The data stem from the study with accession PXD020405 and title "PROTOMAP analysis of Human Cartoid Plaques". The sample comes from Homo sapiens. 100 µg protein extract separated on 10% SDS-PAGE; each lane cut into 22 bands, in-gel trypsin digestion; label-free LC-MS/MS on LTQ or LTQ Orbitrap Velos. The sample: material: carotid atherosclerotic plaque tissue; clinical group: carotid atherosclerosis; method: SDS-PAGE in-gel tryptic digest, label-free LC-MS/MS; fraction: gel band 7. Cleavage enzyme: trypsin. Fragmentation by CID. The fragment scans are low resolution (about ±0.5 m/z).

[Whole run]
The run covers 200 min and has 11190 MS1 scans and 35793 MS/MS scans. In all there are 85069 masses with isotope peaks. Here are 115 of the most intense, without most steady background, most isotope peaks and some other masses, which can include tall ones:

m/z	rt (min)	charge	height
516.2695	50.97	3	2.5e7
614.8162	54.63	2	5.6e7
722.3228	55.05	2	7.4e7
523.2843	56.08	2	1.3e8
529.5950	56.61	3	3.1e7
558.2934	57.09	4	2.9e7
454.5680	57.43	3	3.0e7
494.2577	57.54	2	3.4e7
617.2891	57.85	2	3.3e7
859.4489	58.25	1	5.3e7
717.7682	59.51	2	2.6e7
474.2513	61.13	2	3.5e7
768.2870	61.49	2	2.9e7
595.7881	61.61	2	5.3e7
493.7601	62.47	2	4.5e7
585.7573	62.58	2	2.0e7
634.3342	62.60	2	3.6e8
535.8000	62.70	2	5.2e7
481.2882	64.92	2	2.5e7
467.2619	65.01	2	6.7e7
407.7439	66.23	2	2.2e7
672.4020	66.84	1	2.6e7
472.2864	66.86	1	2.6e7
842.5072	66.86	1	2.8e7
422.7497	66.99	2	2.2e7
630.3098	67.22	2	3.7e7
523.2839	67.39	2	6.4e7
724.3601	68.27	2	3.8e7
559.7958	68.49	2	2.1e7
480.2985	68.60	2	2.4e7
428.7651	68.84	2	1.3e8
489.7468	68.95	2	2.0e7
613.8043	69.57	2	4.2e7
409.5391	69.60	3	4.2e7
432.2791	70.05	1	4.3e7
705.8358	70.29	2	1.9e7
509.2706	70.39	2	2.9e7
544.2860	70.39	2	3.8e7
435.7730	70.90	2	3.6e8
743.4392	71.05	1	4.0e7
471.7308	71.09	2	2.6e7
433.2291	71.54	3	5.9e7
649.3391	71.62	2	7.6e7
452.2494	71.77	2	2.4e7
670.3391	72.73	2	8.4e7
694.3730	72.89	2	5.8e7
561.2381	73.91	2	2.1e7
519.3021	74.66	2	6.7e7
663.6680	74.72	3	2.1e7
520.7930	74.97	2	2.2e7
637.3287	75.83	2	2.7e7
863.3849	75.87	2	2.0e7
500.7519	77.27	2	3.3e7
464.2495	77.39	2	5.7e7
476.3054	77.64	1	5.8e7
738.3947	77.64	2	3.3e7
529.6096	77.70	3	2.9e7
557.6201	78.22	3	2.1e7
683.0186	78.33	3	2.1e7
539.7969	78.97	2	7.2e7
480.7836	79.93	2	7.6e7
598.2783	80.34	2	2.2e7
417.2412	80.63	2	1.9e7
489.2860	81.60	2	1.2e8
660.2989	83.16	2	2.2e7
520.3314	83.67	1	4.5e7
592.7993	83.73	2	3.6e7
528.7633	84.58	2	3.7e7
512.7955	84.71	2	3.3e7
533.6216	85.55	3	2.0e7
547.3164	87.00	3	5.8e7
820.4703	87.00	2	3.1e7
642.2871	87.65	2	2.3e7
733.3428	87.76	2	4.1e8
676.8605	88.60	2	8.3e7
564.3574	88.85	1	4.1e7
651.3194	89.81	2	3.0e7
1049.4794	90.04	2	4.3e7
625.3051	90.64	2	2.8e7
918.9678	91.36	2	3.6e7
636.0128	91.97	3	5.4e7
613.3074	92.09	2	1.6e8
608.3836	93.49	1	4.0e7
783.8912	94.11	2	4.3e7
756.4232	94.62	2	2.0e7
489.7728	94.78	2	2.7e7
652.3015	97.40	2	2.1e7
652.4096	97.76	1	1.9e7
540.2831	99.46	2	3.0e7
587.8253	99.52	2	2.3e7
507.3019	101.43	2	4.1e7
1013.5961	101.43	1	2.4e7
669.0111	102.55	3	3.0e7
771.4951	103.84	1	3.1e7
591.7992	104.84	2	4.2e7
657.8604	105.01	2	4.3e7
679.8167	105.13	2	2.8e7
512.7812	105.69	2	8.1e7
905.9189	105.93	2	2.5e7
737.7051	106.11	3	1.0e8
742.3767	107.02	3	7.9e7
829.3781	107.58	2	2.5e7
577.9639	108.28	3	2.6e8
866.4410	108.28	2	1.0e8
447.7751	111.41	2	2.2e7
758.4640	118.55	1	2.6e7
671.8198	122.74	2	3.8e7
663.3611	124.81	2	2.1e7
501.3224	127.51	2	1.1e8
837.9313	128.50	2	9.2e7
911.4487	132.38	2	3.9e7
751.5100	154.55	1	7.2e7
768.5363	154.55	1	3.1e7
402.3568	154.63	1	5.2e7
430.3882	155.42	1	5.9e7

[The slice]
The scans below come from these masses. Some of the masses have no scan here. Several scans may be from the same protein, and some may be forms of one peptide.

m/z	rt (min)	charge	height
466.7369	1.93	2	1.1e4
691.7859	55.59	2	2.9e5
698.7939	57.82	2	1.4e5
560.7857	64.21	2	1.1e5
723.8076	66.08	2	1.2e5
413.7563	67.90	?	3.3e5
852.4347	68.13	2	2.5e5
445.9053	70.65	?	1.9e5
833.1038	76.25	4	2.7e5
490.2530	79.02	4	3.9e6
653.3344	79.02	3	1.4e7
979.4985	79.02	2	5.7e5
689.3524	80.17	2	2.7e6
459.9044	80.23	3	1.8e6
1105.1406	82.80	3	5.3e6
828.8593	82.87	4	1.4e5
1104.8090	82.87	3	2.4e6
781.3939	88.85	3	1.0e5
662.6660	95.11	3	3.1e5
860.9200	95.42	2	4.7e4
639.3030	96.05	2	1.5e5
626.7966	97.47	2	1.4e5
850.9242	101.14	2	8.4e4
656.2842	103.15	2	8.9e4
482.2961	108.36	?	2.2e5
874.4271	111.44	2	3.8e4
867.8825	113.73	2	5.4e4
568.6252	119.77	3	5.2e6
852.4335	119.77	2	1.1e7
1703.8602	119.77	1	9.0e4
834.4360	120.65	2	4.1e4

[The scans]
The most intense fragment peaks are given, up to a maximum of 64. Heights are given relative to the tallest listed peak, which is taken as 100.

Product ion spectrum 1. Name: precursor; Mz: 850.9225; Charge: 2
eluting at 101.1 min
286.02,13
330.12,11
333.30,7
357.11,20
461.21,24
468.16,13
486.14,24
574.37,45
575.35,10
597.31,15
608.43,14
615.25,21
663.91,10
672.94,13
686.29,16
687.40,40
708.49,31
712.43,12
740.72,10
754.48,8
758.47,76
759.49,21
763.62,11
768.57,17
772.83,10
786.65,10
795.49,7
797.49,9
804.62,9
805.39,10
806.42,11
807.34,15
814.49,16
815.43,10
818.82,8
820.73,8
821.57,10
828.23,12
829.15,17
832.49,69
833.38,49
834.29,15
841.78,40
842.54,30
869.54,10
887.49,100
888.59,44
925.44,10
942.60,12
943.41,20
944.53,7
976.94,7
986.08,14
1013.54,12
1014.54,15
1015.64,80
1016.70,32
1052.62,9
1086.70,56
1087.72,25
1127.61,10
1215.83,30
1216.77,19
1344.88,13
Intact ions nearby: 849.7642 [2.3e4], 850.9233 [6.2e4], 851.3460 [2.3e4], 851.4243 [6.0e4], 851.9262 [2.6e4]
Fragment assignments: 286.02 (b2), 333.30 (y3), 357.11 (b3), 461.21 (y4), 468.16 (b4-H2O), 486.14 (b4), 574.37 (y5), 575.35 (y5 isotope), 597.31 (b5-H2O), 608.43 (y11^2), 615.25 (b5), 672.94 (y12^2), 686.29 (b6), 687.40 (y6), 708.49 (y13^2), 758.47 (y7), 759.49 (y7 isotope), 772.83 (y14^2), 814.49 (b7), 815.43 (b7 isotope), 841.78 (parent-H2O^2), 869.54 (y8-H2O), 887.49 (y8), 888.59 (y8 isotope), 925.44 (b8-H2O), 943.41 (b8), 944.53 (b8 isotope), 1014.54 (b9), 1015.64 (y9), 1016.70 (y9 isotope), 1086.70 (y10), 1087.72 (y10 isotope), 1127.61 (b10), 1215.83 (y11), 1216.77 (y11 isotope)
ID: (fo)-QEAEEAKEALLQASR, fairly confident
Protein: Moesin (MSN, P26038)

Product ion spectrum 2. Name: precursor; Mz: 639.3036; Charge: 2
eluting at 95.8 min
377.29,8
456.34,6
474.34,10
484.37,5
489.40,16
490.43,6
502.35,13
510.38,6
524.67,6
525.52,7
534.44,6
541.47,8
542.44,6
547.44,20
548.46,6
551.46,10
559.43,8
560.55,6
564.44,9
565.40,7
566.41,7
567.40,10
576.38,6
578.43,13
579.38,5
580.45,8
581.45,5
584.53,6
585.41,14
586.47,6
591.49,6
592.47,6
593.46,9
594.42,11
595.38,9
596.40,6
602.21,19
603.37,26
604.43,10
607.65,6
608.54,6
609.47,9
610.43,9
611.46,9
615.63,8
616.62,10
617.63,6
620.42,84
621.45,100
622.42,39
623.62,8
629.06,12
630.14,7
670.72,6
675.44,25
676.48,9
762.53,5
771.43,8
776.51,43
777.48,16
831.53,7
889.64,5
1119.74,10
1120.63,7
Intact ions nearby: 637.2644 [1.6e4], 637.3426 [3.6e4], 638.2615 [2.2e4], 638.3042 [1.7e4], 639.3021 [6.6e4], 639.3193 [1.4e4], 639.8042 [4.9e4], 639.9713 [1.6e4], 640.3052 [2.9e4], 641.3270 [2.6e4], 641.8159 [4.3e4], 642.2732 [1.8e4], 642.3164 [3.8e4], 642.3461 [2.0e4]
Fragment assignments: 474.34 (a5), 484.37 (b5-H2O), 489.40 (y4), 490.43 (y4 isotope), 502.35 (b5), 585.41 (b6-H2O), 586.47 (b6-H2O isotope), 603.37 (b6), 604.43 (b6 isotope), 675.44 (y5), 676.48 (y5 isotope), 771.43 (b7-H2O), 776.51 (y6), 777.48 (y6 isotope), 889.64 (y7), 1119.74 (y9), 1120.63 (y9 isotope)
ID: SAS(fo)DLTWDNLK, tentative / (fo)-SASDLTWDNLK, doubtful / S(fo)ASDLTWDNLK, doubtful
Too few site-determining ions to place the modification firmly.
Protein: Serotransferrin (TF, P02787)

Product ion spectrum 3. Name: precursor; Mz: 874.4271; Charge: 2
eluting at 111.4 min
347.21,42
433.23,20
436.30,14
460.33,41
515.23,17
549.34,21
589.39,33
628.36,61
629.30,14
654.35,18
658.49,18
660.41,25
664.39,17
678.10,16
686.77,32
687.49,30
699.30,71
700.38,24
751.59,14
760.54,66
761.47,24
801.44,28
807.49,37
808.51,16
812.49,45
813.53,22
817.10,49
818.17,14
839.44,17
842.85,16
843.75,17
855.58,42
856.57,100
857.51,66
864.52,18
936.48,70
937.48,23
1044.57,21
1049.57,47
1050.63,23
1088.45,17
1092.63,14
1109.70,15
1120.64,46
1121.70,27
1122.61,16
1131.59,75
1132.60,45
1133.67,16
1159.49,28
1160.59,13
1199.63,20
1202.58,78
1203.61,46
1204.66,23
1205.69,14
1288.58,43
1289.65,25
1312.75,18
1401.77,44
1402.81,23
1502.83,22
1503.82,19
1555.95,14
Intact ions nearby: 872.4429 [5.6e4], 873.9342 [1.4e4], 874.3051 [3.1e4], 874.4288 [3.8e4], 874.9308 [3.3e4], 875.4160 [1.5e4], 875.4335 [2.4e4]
Fragment assignments: 347.21 (y3), 460.33 (y4), 515.23 (b4), 589.39 (y5), 628.36 (b5), 629.30 (b5 isotope), 660.41 (y6), 699.30 (b6), 700.38 (b6 isotope), 807.49 (y7), 808.51 (y7 isotope), 812.49 (b7), 813.53 (b7 isotope), 936.48 (y8), 937.48 (y8 isotope), 1049.57 (y9), 1050.63 (y9 isotope), 1088.45 (b9), 1120.64 (y10), 1121.70 (y10 isotope), 1159.49 (b10), 1160.59 (b10 isotope), 1288.58 (b11), 1289.65 (b11 isotope), 1401.77 (b12), 1402.81 (b12 isotope), 1502.83 (b13), 1503.82 (b13 isotope)
ID: (fo)-TQEQLALEM(ox)AELTAR, fairly confident
Protein: Moesin (MSN, P26038)

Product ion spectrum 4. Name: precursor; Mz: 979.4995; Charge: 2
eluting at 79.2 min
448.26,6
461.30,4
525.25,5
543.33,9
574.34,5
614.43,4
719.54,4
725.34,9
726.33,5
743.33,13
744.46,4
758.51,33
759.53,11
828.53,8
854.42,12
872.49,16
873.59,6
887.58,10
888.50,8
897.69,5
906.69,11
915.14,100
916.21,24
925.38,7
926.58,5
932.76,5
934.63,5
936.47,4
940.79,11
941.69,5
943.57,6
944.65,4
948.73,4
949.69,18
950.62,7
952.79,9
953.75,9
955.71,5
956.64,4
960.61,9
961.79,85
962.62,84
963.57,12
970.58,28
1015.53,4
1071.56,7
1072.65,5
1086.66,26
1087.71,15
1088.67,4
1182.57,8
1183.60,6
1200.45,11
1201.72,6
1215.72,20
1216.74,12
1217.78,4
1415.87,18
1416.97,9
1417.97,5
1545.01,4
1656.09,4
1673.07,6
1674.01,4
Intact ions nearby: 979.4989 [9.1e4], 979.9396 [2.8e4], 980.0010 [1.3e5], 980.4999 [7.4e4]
Relative to scan 1, this peptide measures about 257.15 Da heavier. The peaks in common include that scan's y4, y5, y7, y8, y9, y10 and y11. Shifted by that mass: scan 1's b2 to 543.33 (b4 here), b3 to 614.43 (b5 here), b4 to 743.33 (b6 here), b5 to 872.49 (b7 here), b6 to 943.57 (b8 here).
Fragment assignments: 461.30 (y4), 525.25 (b4-H2O), 543.33 (b4), 574.34 (y5), 614.43 (b5), 725.34 (b6-H2O), 743.33 (b6), 744.46 (b6 isotope), 758.51 (y7), 759.53 (y7 isotope), 854.42 (b7-H2O), 872.49 (b7), 873.59 (b7 isotope), 887.58 (y8), 915.14 (y16^2), 925.38 (b8-H2O), 943.57 (b8), 944.65 (b8 isotope), 970.58 (parent-H2O^2), 1015.53 (y9), 1071.56 (b9), 1072.65 (b9 isotope), 1086.66 (y10), 1087.71 (y10 isotope), 1182.57 (b10-H2O), 1200.45 (b10), 1215.72 (y11), 1216.74 (y11 isotope), 1415.87 (y13), 1416.97 (y13 isotope)
ID: ERQEAEEAKEALLQASR, confident
Protein: Moesin (MSN, P26038)

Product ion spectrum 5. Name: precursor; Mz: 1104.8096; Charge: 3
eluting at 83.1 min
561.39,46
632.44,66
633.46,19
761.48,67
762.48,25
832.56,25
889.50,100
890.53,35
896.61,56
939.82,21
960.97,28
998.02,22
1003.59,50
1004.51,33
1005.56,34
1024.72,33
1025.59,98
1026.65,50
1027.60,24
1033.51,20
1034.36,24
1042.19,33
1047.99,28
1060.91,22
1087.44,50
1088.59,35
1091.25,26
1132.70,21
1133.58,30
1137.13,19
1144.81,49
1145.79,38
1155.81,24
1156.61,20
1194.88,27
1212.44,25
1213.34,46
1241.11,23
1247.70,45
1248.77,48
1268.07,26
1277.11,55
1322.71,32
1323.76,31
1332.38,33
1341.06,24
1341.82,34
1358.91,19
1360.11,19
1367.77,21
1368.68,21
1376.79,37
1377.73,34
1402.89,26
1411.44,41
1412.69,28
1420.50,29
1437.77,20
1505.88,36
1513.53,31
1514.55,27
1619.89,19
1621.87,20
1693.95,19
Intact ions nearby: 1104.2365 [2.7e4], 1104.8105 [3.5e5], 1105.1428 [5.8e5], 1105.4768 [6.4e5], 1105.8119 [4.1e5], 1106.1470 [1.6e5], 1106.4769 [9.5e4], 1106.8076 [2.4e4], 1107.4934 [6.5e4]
Fragment assignments: 561.39 (y5), 632.44 (y6), 633.46 (y6 isotope), 761.48 (y7), 762.48 (y7 isotope), 832.56 (y8), 889.50 (y9), 890.53 (y9 isotope), 896.61 (b9), 1003.59 (y10), 1004.51 (y10 isotope), 1024.72 (b19-H2O^2), 1025.59 (b10), 1026.65 (b10 isotope), 1033.51 (b19^2), 1060.91 (y19^2), 1091.25 (b20^2), 1132.70 (y11), 1144.81 (y21^2), 1155.81 (b21^2), 1212.44 (b22^2), 1241.11 (b23^2), 1247.70 (y12), 1322.71 (b13), 1323.76 (b13 isotope), 1341.06 (b25^2), 1367.77 (b26-H2O^2), 1376.79 (b26^2), 1411.44 (y26^2), 1420.50 (b27^2), 1513.53 (b29^2), 1619.89 (y15), 1693.95 (b16)
ID: TAMSTPHVAEPAENEQDEQDENGAEASADLR, confident
Protein: Moesin (MSN, P26038)

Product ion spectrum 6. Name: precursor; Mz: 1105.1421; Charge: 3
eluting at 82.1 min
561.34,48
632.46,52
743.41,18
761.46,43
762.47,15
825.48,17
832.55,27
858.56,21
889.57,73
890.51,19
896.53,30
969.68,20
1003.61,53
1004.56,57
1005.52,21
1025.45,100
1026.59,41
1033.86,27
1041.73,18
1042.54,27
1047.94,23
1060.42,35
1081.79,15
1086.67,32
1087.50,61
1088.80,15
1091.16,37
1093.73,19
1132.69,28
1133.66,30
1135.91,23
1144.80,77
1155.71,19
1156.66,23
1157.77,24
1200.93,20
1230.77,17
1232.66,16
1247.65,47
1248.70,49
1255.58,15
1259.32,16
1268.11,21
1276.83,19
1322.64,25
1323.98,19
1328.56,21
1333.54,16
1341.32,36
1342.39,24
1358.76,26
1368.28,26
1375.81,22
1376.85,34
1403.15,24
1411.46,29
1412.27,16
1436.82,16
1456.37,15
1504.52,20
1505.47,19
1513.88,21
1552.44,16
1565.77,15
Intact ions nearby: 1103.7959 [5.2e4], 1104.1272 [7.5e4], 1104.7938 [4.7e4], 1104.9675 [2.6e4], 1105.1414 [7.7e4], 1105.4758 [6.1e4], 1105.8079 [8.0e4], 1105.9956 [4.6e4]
Fragment assignments: 561.34 (y5), 632.46 (y6), 761.46 (y7), 762.47 (y7 isotope), 825.48 (b8), 832.55 (y8), 889.57 (y9), 890.51 (y9 isotope), 896.53 (b9), 969.68 (b18^2), 1003.61 (y10), 1025.45 (b10), 1026.59 (b10 isotope), 1033.86 (b19^2), 1060.42 (y19^2), 1091.16 (b20^2), 1132.69 (y11), 1144.80 (y21^2), 1155.71 (b21^2), 1247.65 (y12), 1276.83 (b24^2), 1322.64 (b13), 1341.32 (b25^2), 1375.81 (y13), 1376.85 (b26^2), 1411.46 (y26^2 or b27-H2O^2), 1436.82 (b14), 1565.77 (b15)
ID: TAMSTPHVAEPAENEQDEQDENGAEASADLR with an M+1 precursor, leaning / TAMSTPHVAEPAENEQDEQDEN(deam)GAEASADLR, doubtful / TAMSTPHVAEPAEN(deam)EQDEQDENGAEASADLR, doubtful
Protein: Moesin (MSN, P26038)

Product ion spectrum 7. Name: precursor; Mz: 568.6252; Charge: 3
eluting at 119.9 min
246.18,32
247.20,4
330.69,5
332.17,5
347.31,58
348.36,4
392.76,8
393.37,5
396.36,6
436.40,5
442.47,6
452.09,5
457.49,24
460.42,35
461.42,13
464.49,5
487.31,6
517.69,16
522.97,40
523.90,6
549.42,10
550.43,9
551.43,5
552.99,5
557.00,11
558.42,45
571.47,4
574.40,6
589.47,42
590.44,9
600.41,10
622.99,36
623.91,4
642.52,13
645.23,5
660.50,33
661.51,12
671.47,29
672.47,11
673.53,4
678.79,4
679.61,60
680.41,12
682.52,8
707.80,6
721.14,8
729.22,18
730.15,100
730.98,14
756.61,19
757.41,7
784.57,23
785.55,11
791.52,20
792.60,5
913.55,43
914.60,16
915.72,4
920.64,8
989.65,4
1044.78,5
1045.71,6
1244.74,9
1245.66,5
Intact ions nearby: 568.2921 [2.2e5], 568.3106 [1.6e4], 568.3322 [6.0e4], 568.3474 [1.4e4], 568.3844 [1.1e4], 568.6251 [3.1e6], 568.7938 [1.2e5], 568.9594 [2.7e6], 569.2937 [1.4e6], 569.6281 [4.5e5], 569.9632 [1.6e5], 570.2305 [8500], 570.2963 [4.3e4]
Compared with scan 3, this peptide measures about 43.99 Da lighter. Shared peaks include that scan's y3, y4, y5 and y6. Shifted by that mass: that scan's b11 to 1244.74.
Fragment assignments: 246.18 (y2), 347.31 (y3), 392.76 (b7^2), 396.36 (y7^2), 442.47 (y4-H2O), 457.49 (b8^2), 460.42 (y4), 461.42 (y4 isotope), 487.31 (b4), 517.69 (y9^2), 522.97 (b9^2), 549.42 (b10-H2O^2), 552.99 (y10^2), 558.42 (b10^2), 571.47 (y5-H2O), 589.47 (y5), 590.44 (y5 isotope), 600.41 (b5), 622.99 (b11^2), 642.52 (y6-H2O), 660.50 (y6), 661.51 (y6 isotope), 671.47 (b6), 672.47 (b6 isotope), 679.61 (b12^2), 721.14 (b13-H2O^2), 729.22 (y13-H2O^2), 730.15 (b13^2), 756.61 (b14-H2O^2), 784.57 (b7), 785.55 (b7 isotope), 791.52 (y7), 792.60 (y7 isotope), 913.55 (b8), 914.60 (b8 isotope), 920.64 (y8), 1244.74 (b11), 1245.66 (b11 isotope)
ID: TQEQLALEMAELTAR, confident
Protein: Moesin (MSN, P26038)

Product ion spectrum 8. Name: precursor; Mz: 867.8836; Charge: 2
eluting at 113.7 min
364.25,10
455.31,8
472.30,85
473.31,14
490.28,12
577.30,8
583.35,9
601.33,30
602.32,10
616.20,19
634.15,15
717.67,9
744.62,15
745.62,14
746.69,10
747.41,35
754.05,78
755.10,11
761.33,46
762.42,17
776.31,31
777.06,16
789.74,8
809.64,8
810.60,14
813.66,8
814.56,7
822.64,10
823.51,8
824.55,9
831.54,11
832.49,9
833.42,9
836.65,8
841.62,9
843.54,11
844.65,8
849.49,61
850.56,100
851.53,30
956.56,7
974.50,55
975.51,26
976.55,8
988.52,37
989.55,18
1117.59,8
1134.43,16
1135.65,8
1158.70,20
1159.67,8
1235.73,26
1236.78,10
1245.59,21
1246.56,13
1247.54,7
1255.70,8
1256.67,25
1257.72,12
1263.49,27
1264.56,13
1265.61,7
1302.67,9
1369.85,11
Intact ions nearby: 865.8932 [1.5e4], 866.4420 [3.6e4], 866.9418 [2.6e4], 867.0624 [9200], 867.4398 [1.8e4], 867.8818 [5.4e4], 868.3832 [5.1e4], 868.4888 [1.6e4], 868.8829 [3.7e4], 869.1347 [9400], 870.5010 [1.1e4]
Fragment assignments: 472.30 (y4), 473.31 (y4 isotope), 490.28 (b4), 577.30 (b5), 583.35 (y5-H2O), 601.33 (y5), 602.32 (y5 isotope), 616.20 (b6-H2O), 634.15 (b6), 747.41 (b7), 761.33 (y6), 762.42 (y6 isotope), 956.56 (b9-H2O), 974.50 (b9), 975.51 (b9 isotope), 988.52 (y8), 989.55 (y8 isotope), 1117.59 (b10-NH3), 1134.43 (b10), 1158.70 (y10), 1159.67 (y10 isotope), 1245.59 (y11), 1263.49 (b11), 1264.56 (b11 isotope), 1302.67 (y12)
ID: (fo)-LC(cam)MGSGLNLC(cam)EPNNK, fairly confident
Protein: Serotransferrin (TF, P02787)

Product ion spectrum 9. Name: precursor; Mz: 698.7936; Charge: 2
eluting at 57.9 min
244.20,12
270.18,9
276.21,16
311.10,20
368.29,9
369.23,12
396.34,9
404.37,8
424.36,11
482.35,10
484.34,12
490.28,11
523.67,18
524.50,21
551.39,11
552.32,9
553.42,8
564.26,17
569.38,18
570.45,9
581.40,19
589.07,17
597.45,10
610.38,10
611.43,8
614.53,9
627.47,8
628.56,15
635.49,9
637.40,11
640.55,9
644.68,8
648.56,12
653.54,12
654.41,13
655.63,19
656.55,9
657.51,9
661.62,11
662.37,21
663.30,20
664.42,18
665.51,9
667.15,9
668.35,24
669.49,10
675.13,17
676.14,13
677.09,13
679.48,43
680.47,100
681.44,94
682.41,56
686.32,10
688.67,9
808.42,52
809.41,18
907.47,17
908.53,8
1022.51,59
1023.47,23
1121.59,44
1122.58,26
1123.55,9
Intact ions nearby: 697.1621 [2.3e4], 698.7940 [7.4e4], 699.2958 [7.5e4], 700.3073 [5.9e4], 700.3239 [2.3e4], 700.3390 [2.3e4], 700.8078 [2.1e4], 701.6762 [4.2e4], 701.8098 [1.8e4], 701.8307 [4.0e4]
Fragment assignments: 276.21 (b2), 404.37 (y4), 490.28 (b4), 564.26 (y5), 648.56 (y11^2), 686.32 (b6-H2O), 808.42 (y7), 809.41 (y7 isotope), 907.47 (y8), 908.53 (y8 isotope), 1022.51 (y9), 1023.47 (y9 isotope), 1121.59 (y10), 1122.58 (y10 isotope)
ID: TC(pam)VDVDEC(cam)ATGR, fairly confident
Protein: Nephronectin (NPNT, Q6UXI9)

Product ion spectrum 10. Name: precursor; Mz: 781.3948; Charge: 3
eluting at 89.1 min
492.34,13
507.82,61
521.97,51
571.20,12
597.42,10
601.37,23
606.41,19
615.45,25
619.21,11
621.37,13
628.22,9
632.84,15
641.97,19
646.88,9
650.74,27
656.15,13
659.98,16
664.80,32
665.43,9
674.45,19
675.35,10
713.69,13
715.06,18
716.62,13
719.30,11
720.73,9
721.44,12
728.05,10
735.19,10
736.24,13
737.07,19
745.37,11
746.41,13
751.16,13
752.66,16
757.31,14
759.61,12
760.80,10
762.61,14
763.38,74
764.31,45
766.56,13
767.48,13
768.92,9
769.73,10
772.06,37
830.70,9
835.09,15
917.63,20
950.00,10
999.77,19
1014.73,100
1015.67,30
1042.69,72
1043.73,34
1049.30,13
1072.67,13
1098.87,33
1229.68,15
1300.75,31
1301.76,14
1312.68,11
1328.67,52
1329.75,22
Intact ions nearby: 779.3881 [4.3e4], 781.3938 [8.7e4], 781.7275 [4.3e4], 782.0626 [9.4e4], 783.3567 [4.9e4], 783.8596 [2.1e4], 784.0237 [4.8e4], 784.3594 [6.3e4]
Fragment assignments: 507.82 (y10^2), 664.80 (b13^2), 674.45 (y6), 675.35 (y6 isotope), 713.69 (b14^2), 757.31 (b15^2), 759.61 (y15^2), 830.70 (y8), 835.09 (b17^2), 917.63 (y9), 950.00 (b19^2), 999.77 (b20^2), 1014.73 (y10), 1015.67 (y10 isotope), 1098.87 (b22^2), 1229.68 (b12), 1328.67 (b13), 1329.75 (b13 isotope)
ID: (fo)-VTTVASHTSDSDVPSGVTEVVVK, doubtful / VTTVAS(fo)HTSDSDVPSGVTEVVVK, doubtful / VTTVASHTS(fo)DSDVPSGVTEVVVK, doubtful
Too few site-determining ions to place the modification firmly.
Protein: Clusterin (CLU, P10909), if the peptide is right

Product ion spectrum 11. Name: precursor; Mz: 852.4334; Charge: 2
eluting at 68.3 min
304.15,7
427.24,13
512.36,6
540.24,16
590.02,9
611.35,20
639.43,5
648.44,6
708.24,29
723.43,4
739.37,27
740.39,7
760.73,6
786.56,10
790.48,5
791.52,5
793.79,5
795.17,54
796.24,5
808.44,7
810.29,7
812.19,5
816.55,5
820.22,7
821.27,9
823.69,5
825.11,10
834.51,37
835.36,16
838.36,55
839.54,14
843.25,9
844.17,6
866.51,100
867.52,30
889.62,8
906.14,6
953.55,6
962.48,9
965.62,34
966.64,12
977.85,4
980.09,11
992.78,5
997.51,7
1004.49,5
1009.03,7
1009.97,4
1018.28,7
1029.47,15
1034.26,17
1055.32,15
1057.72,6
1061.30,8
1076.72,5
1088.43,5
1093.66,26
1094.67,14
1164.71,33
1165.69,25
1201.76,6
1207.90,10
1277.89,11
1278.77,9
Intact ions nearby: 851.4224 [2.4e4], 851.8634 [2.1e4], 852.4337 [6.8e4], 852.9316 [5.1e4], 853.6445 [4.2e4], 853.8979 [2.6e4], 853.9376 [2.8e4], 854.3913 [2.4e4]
Fragment assignments: no assignments
ID: no peptide assigned

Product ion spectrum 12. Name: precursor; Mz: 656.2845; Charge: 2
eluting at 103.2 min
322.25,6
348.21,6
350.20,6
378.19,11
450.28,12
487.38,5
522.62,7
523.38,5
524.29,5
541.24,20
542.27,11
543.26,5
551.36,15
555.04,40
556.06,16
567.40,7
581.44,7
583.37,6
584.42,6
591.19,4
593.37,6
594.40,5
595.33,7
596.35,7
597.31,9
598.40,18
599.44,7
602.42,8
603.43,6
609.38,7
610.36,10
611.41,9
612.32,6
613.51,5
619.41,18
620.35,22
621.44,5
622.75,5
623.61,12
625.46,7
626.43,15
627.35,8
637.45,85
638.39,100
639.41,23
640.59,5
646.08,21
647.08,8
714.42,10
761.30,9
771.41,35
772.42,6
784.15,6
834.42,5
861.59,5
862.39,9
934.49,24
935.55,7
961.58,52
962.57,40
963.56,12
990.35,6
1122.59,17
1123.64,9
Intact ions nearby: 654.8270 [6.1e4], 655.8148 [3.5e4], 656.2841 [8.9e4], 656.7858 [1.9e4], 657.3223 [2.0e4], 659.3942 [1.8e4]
Fragment assignments: 322.25 (y2), 350.20 (a3), 378.19 (b3), 450.28 (y4), 541.24 (b4), 551.36 (y5), 598.40 (b5), 599.44 (b5 isotope), 714.42 (y6), 761.30 (b6), 771.41 (y7), 772.42 (y7 isotope), 834.42 (a7), 862.39 (b7), 934.49 (y8), 935.55 (y8 isotope), 990.35 (b9)
ID: (fo)-EGYYGYTGAFR, leaning
Protein: Serotransferrin (TF, P02787), if the peptide is right

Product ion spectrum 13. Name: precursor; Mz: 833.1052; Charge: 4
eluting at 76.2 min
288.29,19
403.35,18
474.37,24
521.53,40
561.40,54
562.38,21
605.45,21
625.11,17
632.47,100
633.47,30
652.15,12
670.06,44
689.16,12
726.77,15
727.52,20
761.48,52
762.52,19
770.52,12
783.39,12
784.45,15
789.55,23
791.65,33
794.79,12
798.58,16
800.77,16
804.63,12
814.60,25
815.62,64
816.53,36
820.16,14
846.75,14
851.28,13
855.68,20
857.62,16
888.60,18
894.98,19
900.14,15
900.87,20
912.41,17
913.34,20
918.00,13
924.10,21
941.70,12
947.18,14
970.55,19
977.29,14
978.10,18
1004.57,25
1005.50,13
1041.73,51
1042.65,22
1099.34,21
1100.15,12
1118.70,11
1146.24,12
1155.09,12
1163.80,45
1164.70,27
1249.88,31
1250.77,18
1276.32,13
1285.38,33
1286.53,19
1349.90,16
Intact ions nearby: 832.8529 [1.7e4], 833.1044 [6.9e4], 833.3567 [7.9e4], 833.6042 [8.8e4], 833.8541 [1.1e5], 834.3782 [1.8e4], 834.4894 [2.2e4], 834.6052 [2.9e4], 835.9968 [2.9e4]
Compared with scan 5, this peptide measures about 16.98 Da heavier. Shared peaks include scan 5's y5, y6 and y7. Moved by the same mass, divided by the ion's charge: scan 5's b19^2 to 1041.73, b20^2 to 1099.34, b23^2 to 1249.88, b25^2 to 1349.90.
Fragment assignments: 288.29 (y2), 403.35 (y3), 474.37 (y4), 521.53 (b10^2), 561.40 (y5), 562.38 (y5 isotope), 605.45 (b6 or b12^2), 625.11 (y12^2), 632.47 (y6), 633.47 (y6 isotope), 670.06 (b13^2), 761.48 (y7), 762.52 (y7 isotope), 791.65 (b15^2), 855.68 (b16^2), 941.70 (y26^3), 1004.57 (y10), 1005.50 (y10 isotope), 1041.73 (b19^2), 1099.34 (b20^2), 1163.80 (b21^2), 1249.88 (b23^2), 1276.32 (b24-H2O^2), 1285.38 (b24^2), 1349.90 (b25^2)
ID: TAM(ox)STPHVAEPAENEQDEQDEN(deam)GAEASADLR, tentative / TAM(ox)STPHVAEPAEN(deam)EQDEQDENGAEASADLR, doubtful
Too few site-determining ions to place the modification firmly.
Protein: Moesin (MSN, P26038), if the peptide is right

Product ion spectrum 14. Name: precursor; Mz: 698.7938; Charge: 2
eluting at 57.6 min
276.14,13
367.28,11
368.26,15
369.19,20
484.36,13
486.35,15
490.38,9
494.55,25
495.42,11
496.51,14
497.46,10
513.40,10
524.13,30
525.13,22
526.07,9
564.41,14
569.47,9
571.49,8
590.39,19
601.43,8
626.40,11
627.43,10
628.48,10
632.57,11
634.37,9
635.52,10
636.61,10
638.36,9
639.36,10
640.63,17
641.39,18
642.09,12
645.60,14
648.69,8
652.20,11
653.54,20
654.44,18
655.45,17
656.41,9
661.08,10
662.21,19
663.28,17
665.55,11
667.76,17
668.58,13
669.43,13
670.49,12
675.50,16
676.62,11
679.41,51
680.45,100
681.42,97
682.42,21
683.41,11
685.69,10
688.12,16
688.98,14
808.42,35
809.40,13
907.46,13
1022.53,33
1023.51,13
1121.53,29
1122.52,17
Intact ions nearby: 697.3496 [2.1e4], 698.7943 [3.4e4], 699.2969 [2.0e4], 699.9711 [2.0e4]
Fragment assignments: 276.14 (b2), 490.38 (b4), 564.41 (y5), 808.42 (y7), 809.40 (y7 isotope), 907.46 (y8), 1022.53 (y9), 1023.51 (y9 isotope), 1121.53 (y10), 1122.52 (y10 isotope)
ID: TC(pam)VDVDEC(cam)ATGR, tentative
Protein: Nephronectin (NPNT, Q6UXI9), if the peptide is right

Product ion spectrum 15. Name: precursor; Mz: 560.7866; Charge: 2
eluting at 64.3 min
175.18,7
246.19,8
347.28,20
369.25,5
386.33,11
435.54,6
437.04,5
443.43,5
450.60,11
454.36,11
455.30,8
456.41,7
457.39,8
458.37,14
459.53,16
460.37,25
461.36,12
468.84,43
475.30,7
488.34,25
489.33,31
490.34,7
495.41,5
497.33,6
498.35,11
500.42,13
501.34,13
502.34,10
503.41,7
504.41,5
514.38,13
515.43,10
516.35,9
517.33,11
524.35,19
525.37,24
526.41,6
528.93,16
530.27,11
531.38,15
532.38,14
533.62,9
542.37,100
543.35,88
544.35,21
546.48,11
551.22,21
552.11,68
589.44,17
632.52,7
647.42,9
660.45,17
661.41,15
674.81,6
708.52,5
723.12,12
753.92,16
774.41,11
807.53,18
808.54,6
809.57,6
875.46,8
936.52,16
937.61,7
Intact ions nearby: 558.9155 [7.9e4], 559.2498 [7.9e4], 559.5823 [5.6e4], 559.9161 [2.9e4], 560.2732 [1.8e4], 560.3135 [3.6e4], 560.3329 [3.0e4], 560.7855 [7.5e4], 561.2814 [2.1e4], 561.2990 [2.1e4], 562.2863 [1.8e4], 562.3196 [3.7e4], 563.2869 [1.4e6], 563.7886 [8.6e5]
Relative to scan 7, this peptide measures about 583.30 Da lighter. Recurring here: scan 7's y2, y3, y4, y5 and y6.
Fragment assignments: 175.18 (y1), 246.19 (y2), 347.28 (y3), 460.37 (y4), 468.84 (y8^2), 514.38 (b5-H2O), 525.37 (y9^2), 552.11 (parent-H2O^2), 589.44 (y5), 660.45 (y6), 774.41 (b7), 807.53 (y7), 808.54 (y7 isotope), 875.46 (b8), 936.52 (y8), 937.61 (y8 isotope)
ID: ALEM(ox)AELTAR, confident
Protein: Moesin (MSN, P26038)

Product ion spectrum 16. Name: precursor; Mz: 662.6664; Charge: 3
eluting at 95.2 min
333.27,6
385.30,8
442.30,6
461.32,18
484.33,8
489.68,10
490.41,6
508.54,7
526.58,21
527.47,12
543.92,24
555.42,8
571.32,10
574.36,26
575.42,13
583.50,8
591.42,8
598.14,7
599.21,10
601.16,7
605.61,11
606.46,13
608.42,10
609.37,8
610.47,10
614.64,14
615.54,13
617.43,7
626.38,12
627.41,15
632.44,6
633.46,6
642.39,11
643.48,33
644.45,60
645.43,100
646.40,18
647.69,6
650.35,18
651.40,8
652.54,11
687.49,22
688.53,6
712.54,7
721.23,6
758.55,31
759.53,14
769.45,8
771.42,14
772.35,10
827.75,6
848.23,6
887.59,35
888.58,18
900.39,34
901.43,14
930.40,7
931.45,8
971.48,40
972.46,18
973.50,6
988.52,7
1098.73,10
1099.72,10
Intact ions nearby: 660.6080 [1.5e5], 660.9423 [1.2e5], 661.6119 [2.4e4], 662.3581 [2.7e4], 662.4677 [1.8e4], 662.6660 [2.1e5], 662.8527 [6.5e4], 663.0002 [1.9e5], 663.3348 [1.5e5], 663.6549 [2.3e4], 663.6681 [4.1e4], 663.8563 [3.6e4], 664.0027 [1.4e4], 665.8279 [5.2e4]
Against scan 4, the neutral mass is about 27.99 Da heavier. The peaks in common include that scan's y4, y5, y7 and y8. Shifted by that mass: scan 4's b4 to 571.32, b5 to 642.39, b6 to 771.42, b7 to 900.39, b8 to 971.48.
Fragment assignments: 333.27 (y3), 442.30 (b3), 461.32 (y4), 508.54 (y9^2), 543.92 (y10^2), 571.32 (b4), 574.36 (y5), 575.42 (y5 isotope), 608.42 (y11^2), 610.47 (y16^3), 642.39 (b5), 650.35 (b11^2), 687.49 (y6), 688.53 (y6 isotope), 758.55 (y7), 759.53 (y7 isotope), 771.42 (b6), 887.59 (y8), 888.58 (y8 isotope), 900.39 (b7), 901.43 (b7 isotope), 971.48 (b8), 972.46 (b8 isotope), 1099.72 (b9)
ID: (fo)-ERQEAEEAKEALLQASR, leaning
Protein: Moesin (MSN, P26038), if the peptide is right

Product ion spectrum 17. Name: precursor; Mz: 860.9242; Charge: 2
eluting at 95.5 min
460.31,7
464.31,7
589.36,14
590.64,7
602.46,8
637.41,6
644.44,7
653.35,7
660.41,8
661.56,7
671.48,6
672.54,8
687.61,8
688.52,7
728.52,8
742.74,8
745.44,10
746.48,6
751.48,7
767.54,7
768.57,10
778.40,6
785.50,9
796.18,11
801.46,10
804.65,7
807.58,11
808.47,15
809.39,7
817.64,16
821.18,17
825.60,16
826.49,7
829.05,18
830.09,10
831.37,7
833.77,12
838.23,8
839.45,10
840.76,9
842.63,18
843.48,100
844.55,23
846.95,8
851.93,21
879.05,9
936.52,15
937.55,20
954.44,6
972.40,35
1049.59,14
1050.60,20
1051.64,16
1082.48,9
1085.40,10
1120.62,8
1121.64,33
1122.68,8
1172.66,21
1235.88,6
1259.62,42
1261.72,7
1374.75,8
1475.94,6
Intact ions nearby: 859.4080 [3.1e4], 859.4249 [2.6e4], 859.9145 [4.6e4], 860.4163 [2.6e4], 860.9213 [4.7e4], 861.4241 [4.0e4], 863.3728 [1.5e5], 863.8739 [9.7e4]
Compared with scan 7, the neutral mass is about 16.98 Da heavier. Shared peaks include scan 7's y5 and y6. Moved by the same mass: that scan's b11 to 1261.72.
Fragment assignments: 589.36 (y5), 644.44 (a6), 660.41 (y6), 672.54 (b6), 767.54 (b7-H2O), 768.57 (b7-NH3), 785.50 (b7), 807.58 (y7), 851.93 (parent-H2O^2), 936.52 (y8), 1049.59 (y9), 1120.62 (y10), 1261.72 (b11), 1374.75 (b12), 1475.94 (b13)
ID: TQEQ(deam)LALEM(ox)AELTAR, tentative / TQ(deam)EQLALEM(ox)AELTAR, doubtful
Too few site-determining ions to place the modification firmly.
Protein: Moesin (MSN, P26038), if the peptide is right

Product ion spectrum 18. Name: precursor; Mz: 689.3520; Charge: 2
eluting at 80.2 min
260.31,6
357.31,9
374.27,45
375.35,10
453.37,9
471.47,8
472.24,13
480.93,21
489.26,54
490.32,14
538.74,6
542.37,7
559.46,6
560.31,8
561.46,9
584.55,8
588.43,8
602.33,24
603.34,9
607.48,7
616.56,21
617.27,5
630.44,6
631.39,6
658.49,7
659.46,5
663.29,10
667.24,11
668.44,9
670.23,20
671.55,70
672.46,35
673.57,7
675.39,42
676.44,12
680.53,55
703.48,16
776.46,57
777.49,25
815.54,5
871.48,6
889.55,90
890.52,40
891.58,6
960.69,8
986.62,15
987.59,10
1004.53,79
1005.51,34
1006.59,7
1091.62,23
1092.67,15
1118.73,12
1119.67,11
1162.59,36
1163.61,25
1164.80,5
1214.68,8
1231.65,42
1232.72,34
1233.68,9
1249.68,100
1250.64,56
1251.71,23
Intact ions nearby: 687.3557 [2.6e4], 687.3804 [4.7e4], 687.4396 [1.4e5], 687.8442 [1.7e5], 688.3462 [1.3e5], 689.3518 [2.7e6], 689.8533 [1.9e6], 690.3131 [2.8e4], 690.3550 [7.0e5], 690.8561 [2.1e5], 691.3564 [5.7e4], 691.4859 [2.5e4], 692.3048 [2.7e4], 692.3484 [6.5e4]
Fragment assignments: 260.31 (y2), 357.31 (y3-NH3 or b4-NH3), 374.27 (y3 or b4), 472.24 (b5-NH3), 489.26 (b5 or y4), 602.33 (b6), 603.34 (b6 isotope), 616.56 (b11^2 or y11-H2O^2), 658.49 (y5-NH3), 675.39 (y5), 676.44 (y5 isotope), 680.53 (parent-H2O^2), 703.48 (b7), 776.46 (y6), 777.49 (y6 isotope), 889.55 (y7), 890.52 (y7 isotope), 986.62 (y8-H2O or b9-H2O), 1004.53 (y8), 1005.51 (y8 isotope), 1091.62 (y9), 1092.67 (y9 isotope), 1162.59 (y10), 1163.61 (y10 isotope), 1214.68 (b11-NH3), 1231.65 (b11), 1232.72 (b11 isotope), 1249.68 (y11), 1250.64 (y11 isotope)
ID: KSASDLTWDNLK, confident
Protein: Serotransferrin (TF, P02787)

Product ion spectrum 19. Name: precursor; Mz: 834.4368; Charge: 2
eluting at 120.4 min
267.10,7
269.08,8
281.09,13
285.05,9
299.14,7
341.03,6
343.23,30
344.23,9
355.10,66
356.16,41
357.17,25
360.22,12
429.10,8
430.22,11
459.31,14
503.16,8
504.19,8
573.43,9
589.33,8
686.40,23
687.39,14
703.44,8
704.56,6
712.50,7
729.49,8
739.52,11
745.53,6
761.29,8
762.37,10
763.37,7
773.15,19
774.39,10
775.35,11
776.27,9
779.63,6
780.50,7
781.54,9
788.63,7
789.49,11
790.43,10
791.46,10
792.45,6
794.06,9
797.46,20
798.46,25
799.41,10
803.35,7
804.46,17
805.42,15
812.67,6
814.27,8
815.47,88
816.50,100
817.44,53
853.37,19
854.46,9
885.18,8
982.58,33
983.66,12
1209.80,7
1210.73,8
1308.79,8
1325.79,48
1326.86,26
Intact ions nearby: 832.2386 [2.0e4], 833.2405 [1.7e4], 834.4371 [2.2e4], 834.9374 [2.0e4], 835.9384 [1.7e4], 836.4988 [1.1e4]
Fragment assignments: 343.23 (y3), 360.22 (b3), 459.31 (b4), 573.43 (b5), 686.40 (b6), 739.52 (y7), 797.46 (b7-H2O), 798.46 (b7-NH3), 799.41 (b7-NH3 isotope), 815.47 (b7), 982.58 (y9), 983.66 (y9 isotope), 1209.80 (y11), 1308.79 (y12), 1325.79 (b12), 1326.86 (b12 isotope)
ID: (fo)-TVMVNIENPEGIPVK, fairly confident
Protein: Complement C3 (C3, P01024)

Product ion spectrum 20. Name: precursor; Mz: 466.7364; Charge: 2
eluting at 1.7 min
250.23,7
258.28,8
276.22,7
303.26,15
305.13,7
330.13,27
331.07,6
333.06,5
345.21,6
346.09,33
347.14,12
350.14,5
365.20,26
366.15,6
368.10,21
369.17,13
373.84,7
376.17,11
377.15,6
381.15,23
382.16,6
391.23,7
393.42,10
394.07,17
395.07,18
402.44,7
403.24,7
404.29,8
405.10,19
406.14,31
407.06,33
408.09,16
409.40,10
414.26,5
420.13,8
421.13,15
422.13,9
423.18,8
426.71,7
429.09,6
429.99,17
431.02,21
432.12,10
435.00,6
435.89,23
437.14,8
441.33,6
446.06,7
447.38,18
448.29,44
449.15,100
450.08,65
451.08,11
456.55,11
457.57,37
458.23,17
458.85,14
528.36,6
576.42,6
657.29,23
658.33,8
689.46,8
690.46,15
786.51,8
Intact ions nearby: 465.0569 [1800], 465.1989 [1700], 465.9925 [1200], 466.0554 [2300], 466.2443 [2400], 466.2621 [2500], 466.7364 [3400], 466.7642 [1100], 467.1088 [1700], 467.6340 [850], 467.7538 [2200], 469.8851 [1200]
Fragment assignments: 276.22 (y2), 346.09 (y6^2), 405.10 (y3), 457.57 (parent-H2O^2), 528.36 (b5), 657.29 (b6), 658.33 (b6 isotope), 690.46 (y6), 786.51 (b7)
ID: NKPSTEEK, doubtful / EIEREEK, doubtful / ELEREEK, doubtful

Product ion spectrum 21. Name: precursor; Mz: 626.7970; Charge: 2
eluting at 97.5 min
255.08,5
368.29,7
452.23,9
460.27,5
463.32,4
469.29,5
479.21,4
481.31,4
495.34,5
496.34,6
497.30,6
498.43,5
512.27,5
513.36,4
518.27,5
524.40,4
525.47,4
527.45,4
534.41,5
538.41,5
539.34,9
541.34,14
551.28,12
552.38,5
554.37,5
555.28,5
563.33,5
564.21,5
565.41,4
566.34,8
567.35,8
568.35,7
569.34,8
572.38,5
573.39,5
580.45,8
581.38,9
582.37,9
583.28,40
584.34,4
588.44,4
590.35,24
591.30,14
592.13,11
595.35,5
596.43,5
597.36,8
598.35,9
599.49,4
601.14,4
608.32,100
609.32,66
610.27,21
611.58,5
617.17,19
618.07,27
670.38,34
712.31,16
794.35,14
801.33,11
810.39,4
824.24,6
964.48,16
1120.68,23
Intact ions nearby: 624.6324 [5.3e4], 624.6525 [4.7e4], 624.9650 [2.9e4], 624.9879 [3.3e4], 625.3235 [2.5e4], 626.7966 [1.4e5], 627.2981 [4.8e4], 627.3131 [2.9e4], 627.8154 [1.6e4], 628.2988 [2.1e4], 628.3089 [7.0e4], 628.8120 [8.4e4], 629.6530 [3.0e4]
Fragment assignments: 452.23 (y4), 541.34 (b5), 566.34 (y5-NH3), 583.28 (y5), 584.34 (y5 isotope), 618.07 (parent-H2O^2), 670.38 (b6), 712.31 (y6), 801.33 (b7), 964.48 (b8), 1120.68 (b10)
ID: IAQDLEMYGVN, confident
Protein: Moesin (MSN, P26038) (or a close relative)

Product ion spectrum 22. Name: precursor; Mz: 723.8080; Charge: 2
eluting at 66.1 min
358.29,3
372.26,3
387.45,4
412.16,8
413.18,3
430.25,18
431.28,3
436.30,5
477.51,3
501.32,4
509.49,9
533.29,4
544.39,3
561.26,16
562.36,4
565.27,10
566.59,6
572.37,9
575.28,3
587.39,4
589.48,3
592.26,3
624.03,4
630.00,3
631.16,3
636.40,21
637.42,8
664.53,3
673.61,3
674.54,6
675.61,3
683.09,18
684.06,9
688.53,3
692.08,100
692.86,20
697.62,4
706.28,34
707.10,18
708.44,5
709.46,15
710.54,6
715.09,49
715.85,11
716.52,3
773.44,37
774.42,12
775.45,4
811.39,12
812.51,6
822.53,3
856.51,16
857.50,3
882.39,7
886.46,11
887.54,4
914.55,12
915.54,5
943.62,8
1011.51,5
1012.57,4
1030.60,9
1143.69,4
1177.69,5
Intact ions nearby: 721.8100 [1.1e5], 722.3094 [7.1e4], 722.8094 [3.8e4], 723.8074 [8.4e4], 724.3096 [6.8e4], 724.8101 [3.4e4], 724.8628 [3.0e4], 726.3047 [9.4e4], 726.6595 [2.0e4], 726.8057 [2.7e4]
Fragment assignments: 412.16 (b4-H2O), 430.25 (b4), 431.28 (b4 isotope), 436.30 (y3), 509.49 (y8^2), 533.29 (a5), 561.26 (b5), 562.36 (b5 isotope), 565.27 (y4), 636.40 (y5), 637.42 (y5 isotope), 715.09 (parent-H2O^2), 773.44 (y6), 774.42 (y6 isotope), 811.39 (b7), 812.51 (b7 isotope), 882.39 (b8), 886.46 (y7), 887.54 (y7 isotope), 1011.51 (b9), 1012.57 (b9 isotope)
ID: (fo)-TANDMIHAENM(ox)R, leaning / T(fo)ANDMIHAENM(ox)R, doubtful
Too few site-determining ions to place the modification firmly.
Protein: Moesin (MSN, P26038), if the peptide is right

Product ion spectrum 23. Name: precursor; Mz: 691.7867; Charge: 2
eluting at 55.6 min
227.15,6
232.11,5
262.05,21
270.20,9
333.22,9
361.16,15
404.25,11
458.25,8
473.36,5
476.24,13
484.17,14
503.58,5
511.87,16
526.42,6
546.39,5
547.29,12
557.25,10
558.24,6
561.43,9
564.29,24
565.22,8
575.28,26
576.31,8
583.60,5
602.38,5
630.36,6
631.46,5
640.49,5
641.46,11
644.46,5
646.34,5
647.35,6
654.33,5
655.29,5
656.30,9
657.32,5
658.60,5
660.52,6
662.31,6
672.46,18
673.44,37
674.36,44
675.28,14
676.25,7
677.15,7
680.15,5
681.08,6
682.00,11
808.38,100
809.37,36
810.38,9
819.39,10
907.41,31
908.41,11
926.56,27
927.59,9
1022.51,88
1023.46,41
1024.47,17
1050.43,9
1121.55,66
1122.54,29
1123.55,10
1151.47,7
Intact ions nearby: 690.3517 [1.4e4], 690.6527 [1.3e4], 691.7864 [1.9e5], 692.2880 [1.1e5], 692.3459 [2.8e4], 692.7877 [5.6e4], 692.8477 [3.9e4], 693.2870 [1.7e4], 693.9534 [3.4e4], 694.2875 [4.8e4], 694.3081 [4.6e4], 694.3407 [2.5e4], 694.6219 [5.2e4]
Against scan 9, the neutral mass is about 14.01 Da lighter. The peaks in common include scan 9's y4, y5, y7, y8, y9 and y10. Shifted by that mass, divided by the ion's charge: scan 9's b2 to 262.05, b4 to 476.24, y11^2 to 641.46.
Fragment assignments: 232.11 (y2), 262.05 (b2), 333.22 (y3 or a3), 361.16 (b3), 404.25 (y4), 458.25 (b4-H2O), 476.24 (b4), 511.87 (y9^2), 546.39 (y5-H2O), 547.29 (a5 or y5-NH3), 557.25 (b5-H2O), 561.43 (y10^2), 564.29 (y5), 565.22 (y5 isotope), 575.28 (b5), 576.31 (b5 isotope), 641.46 (y11^2), 662.31 (a6), 808.38 (y7), 809.37 (y7 isotope), 819.39 (b7), 907.41 (y8), 908.41 (y8 isotope), 1022.51 (y9), 1023.46 (y9 isotope), 1050.43 (b9), 1121.55 (y10), 1122.54 (y10 isotope), 1151.47 (b10)
ID: TC(cam)VDVDEC(cam)ATGR, confident
Protein: Nephronectin (NPNT, Q6UXI9)

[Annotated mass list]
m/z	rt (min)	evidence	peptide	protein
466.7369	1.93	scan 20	NKPSTEEK (only a guess)	-
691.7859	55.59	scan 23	TC(cam)VDVDEC(cam)ATGR	NPNT
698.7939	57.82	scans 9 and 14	TC(pam)VDVDEC(cam)ATGR	NPNT
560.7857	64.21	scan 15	ALEM(ox)AELTAR	MSN
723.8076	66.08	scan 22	(fo)-TANDMIHAENM(ox)R (uncertain)	MSN, if the peptide is right
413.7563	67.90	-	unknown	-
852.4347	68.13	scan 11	unknown	-
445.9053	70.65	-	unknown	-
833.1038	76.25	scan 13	TAM(ox)STPHVAEPAENEQDEQDEN(deam)GAEASADLR (uncertain)	MSN, if the peptide is right
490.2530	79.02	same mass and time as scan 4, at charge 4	ERQEAEEAKEALLQASR	MSN
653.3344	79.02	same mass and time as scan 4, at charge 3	ERQEAEEAKEALLQASR	MSN
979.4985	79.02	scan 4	ERQEAEEAKEALLQASR	MSN
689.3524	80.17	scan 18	KSASDLTWDNLK	TF
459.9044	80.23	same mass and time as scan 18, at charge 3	KSASDLTWDNLK	TF
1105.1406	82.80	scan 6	TAMSTPHVAEPAENEQDEQDENGAEASADLR with an M+1 precursor (modification uncertain)	MSN
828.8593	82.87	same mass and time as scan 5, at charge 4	TAMSTPHVAEPAENEQDEQDENGAEASADLR	MSN
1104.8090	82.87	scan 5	TAMSTPHVAEPAENEQDEQDENGAEASADLR	MSN
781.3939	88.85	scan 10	(fo)-VTTVASHTSDSDVPSGVTEVVVK (only a guess)	CLU, if the peptide is right
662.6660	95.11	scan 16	(fo)-ERQEAEEAKEALLQASR (uncertain)	MSN, if the peptide is right
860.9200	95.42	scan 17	TQEQ(deam)LALEM(ox)AELTAR (uncertain)	MSN, if the peptide is right
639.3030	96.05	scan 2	SAS(fo)DLTWDNLK (site uncertain)	TF
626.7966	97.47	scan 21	IAQDLEMYGVN	MSN (or a close relative)
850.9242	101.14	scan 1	(fo)-QEAEEAKEALLQASR	MSN
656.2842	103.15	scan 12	(fo)-EGYYGYTGAFR (uncertain)	TF, if the peptide is right
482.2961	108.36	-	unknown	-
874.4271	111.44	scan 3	(fo)-TQEQLALEM(ox)AELTAR	MSN
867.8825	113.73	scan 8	(fo)-LC(cam)MGSGLNLC(cam)EPNNK	TF
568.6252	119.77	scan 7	TQEQLALEMAELTAR	MSN
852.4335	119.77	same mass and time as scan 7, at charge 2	TQEQLALEMAELTAR	MSN
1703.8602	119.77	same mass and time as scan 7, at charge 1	TQEQLALEMAELTAR	MSN
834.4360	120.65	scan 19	(fo)-TVMVNIENPEGIPVK	C3

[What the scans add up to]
- Scans 1, 3, 4, 5, 6, 7, 15 and 21: 6 peptides of Moesin (MSN, P26038). These scans cover residues 194-204, 392-408, 413-427 and 465-495 of its 577 residues. 1 of the peptides could also come from a close relative. Scans 13, 16, 17 and 22 may belong here too.
- Scans 2, 8 and 18: 3 peptides of Serotransferrin (TF, P02787). These scans cover residues 453-464 and 516-530 of its 698 residues. Scan 12 may belong here too.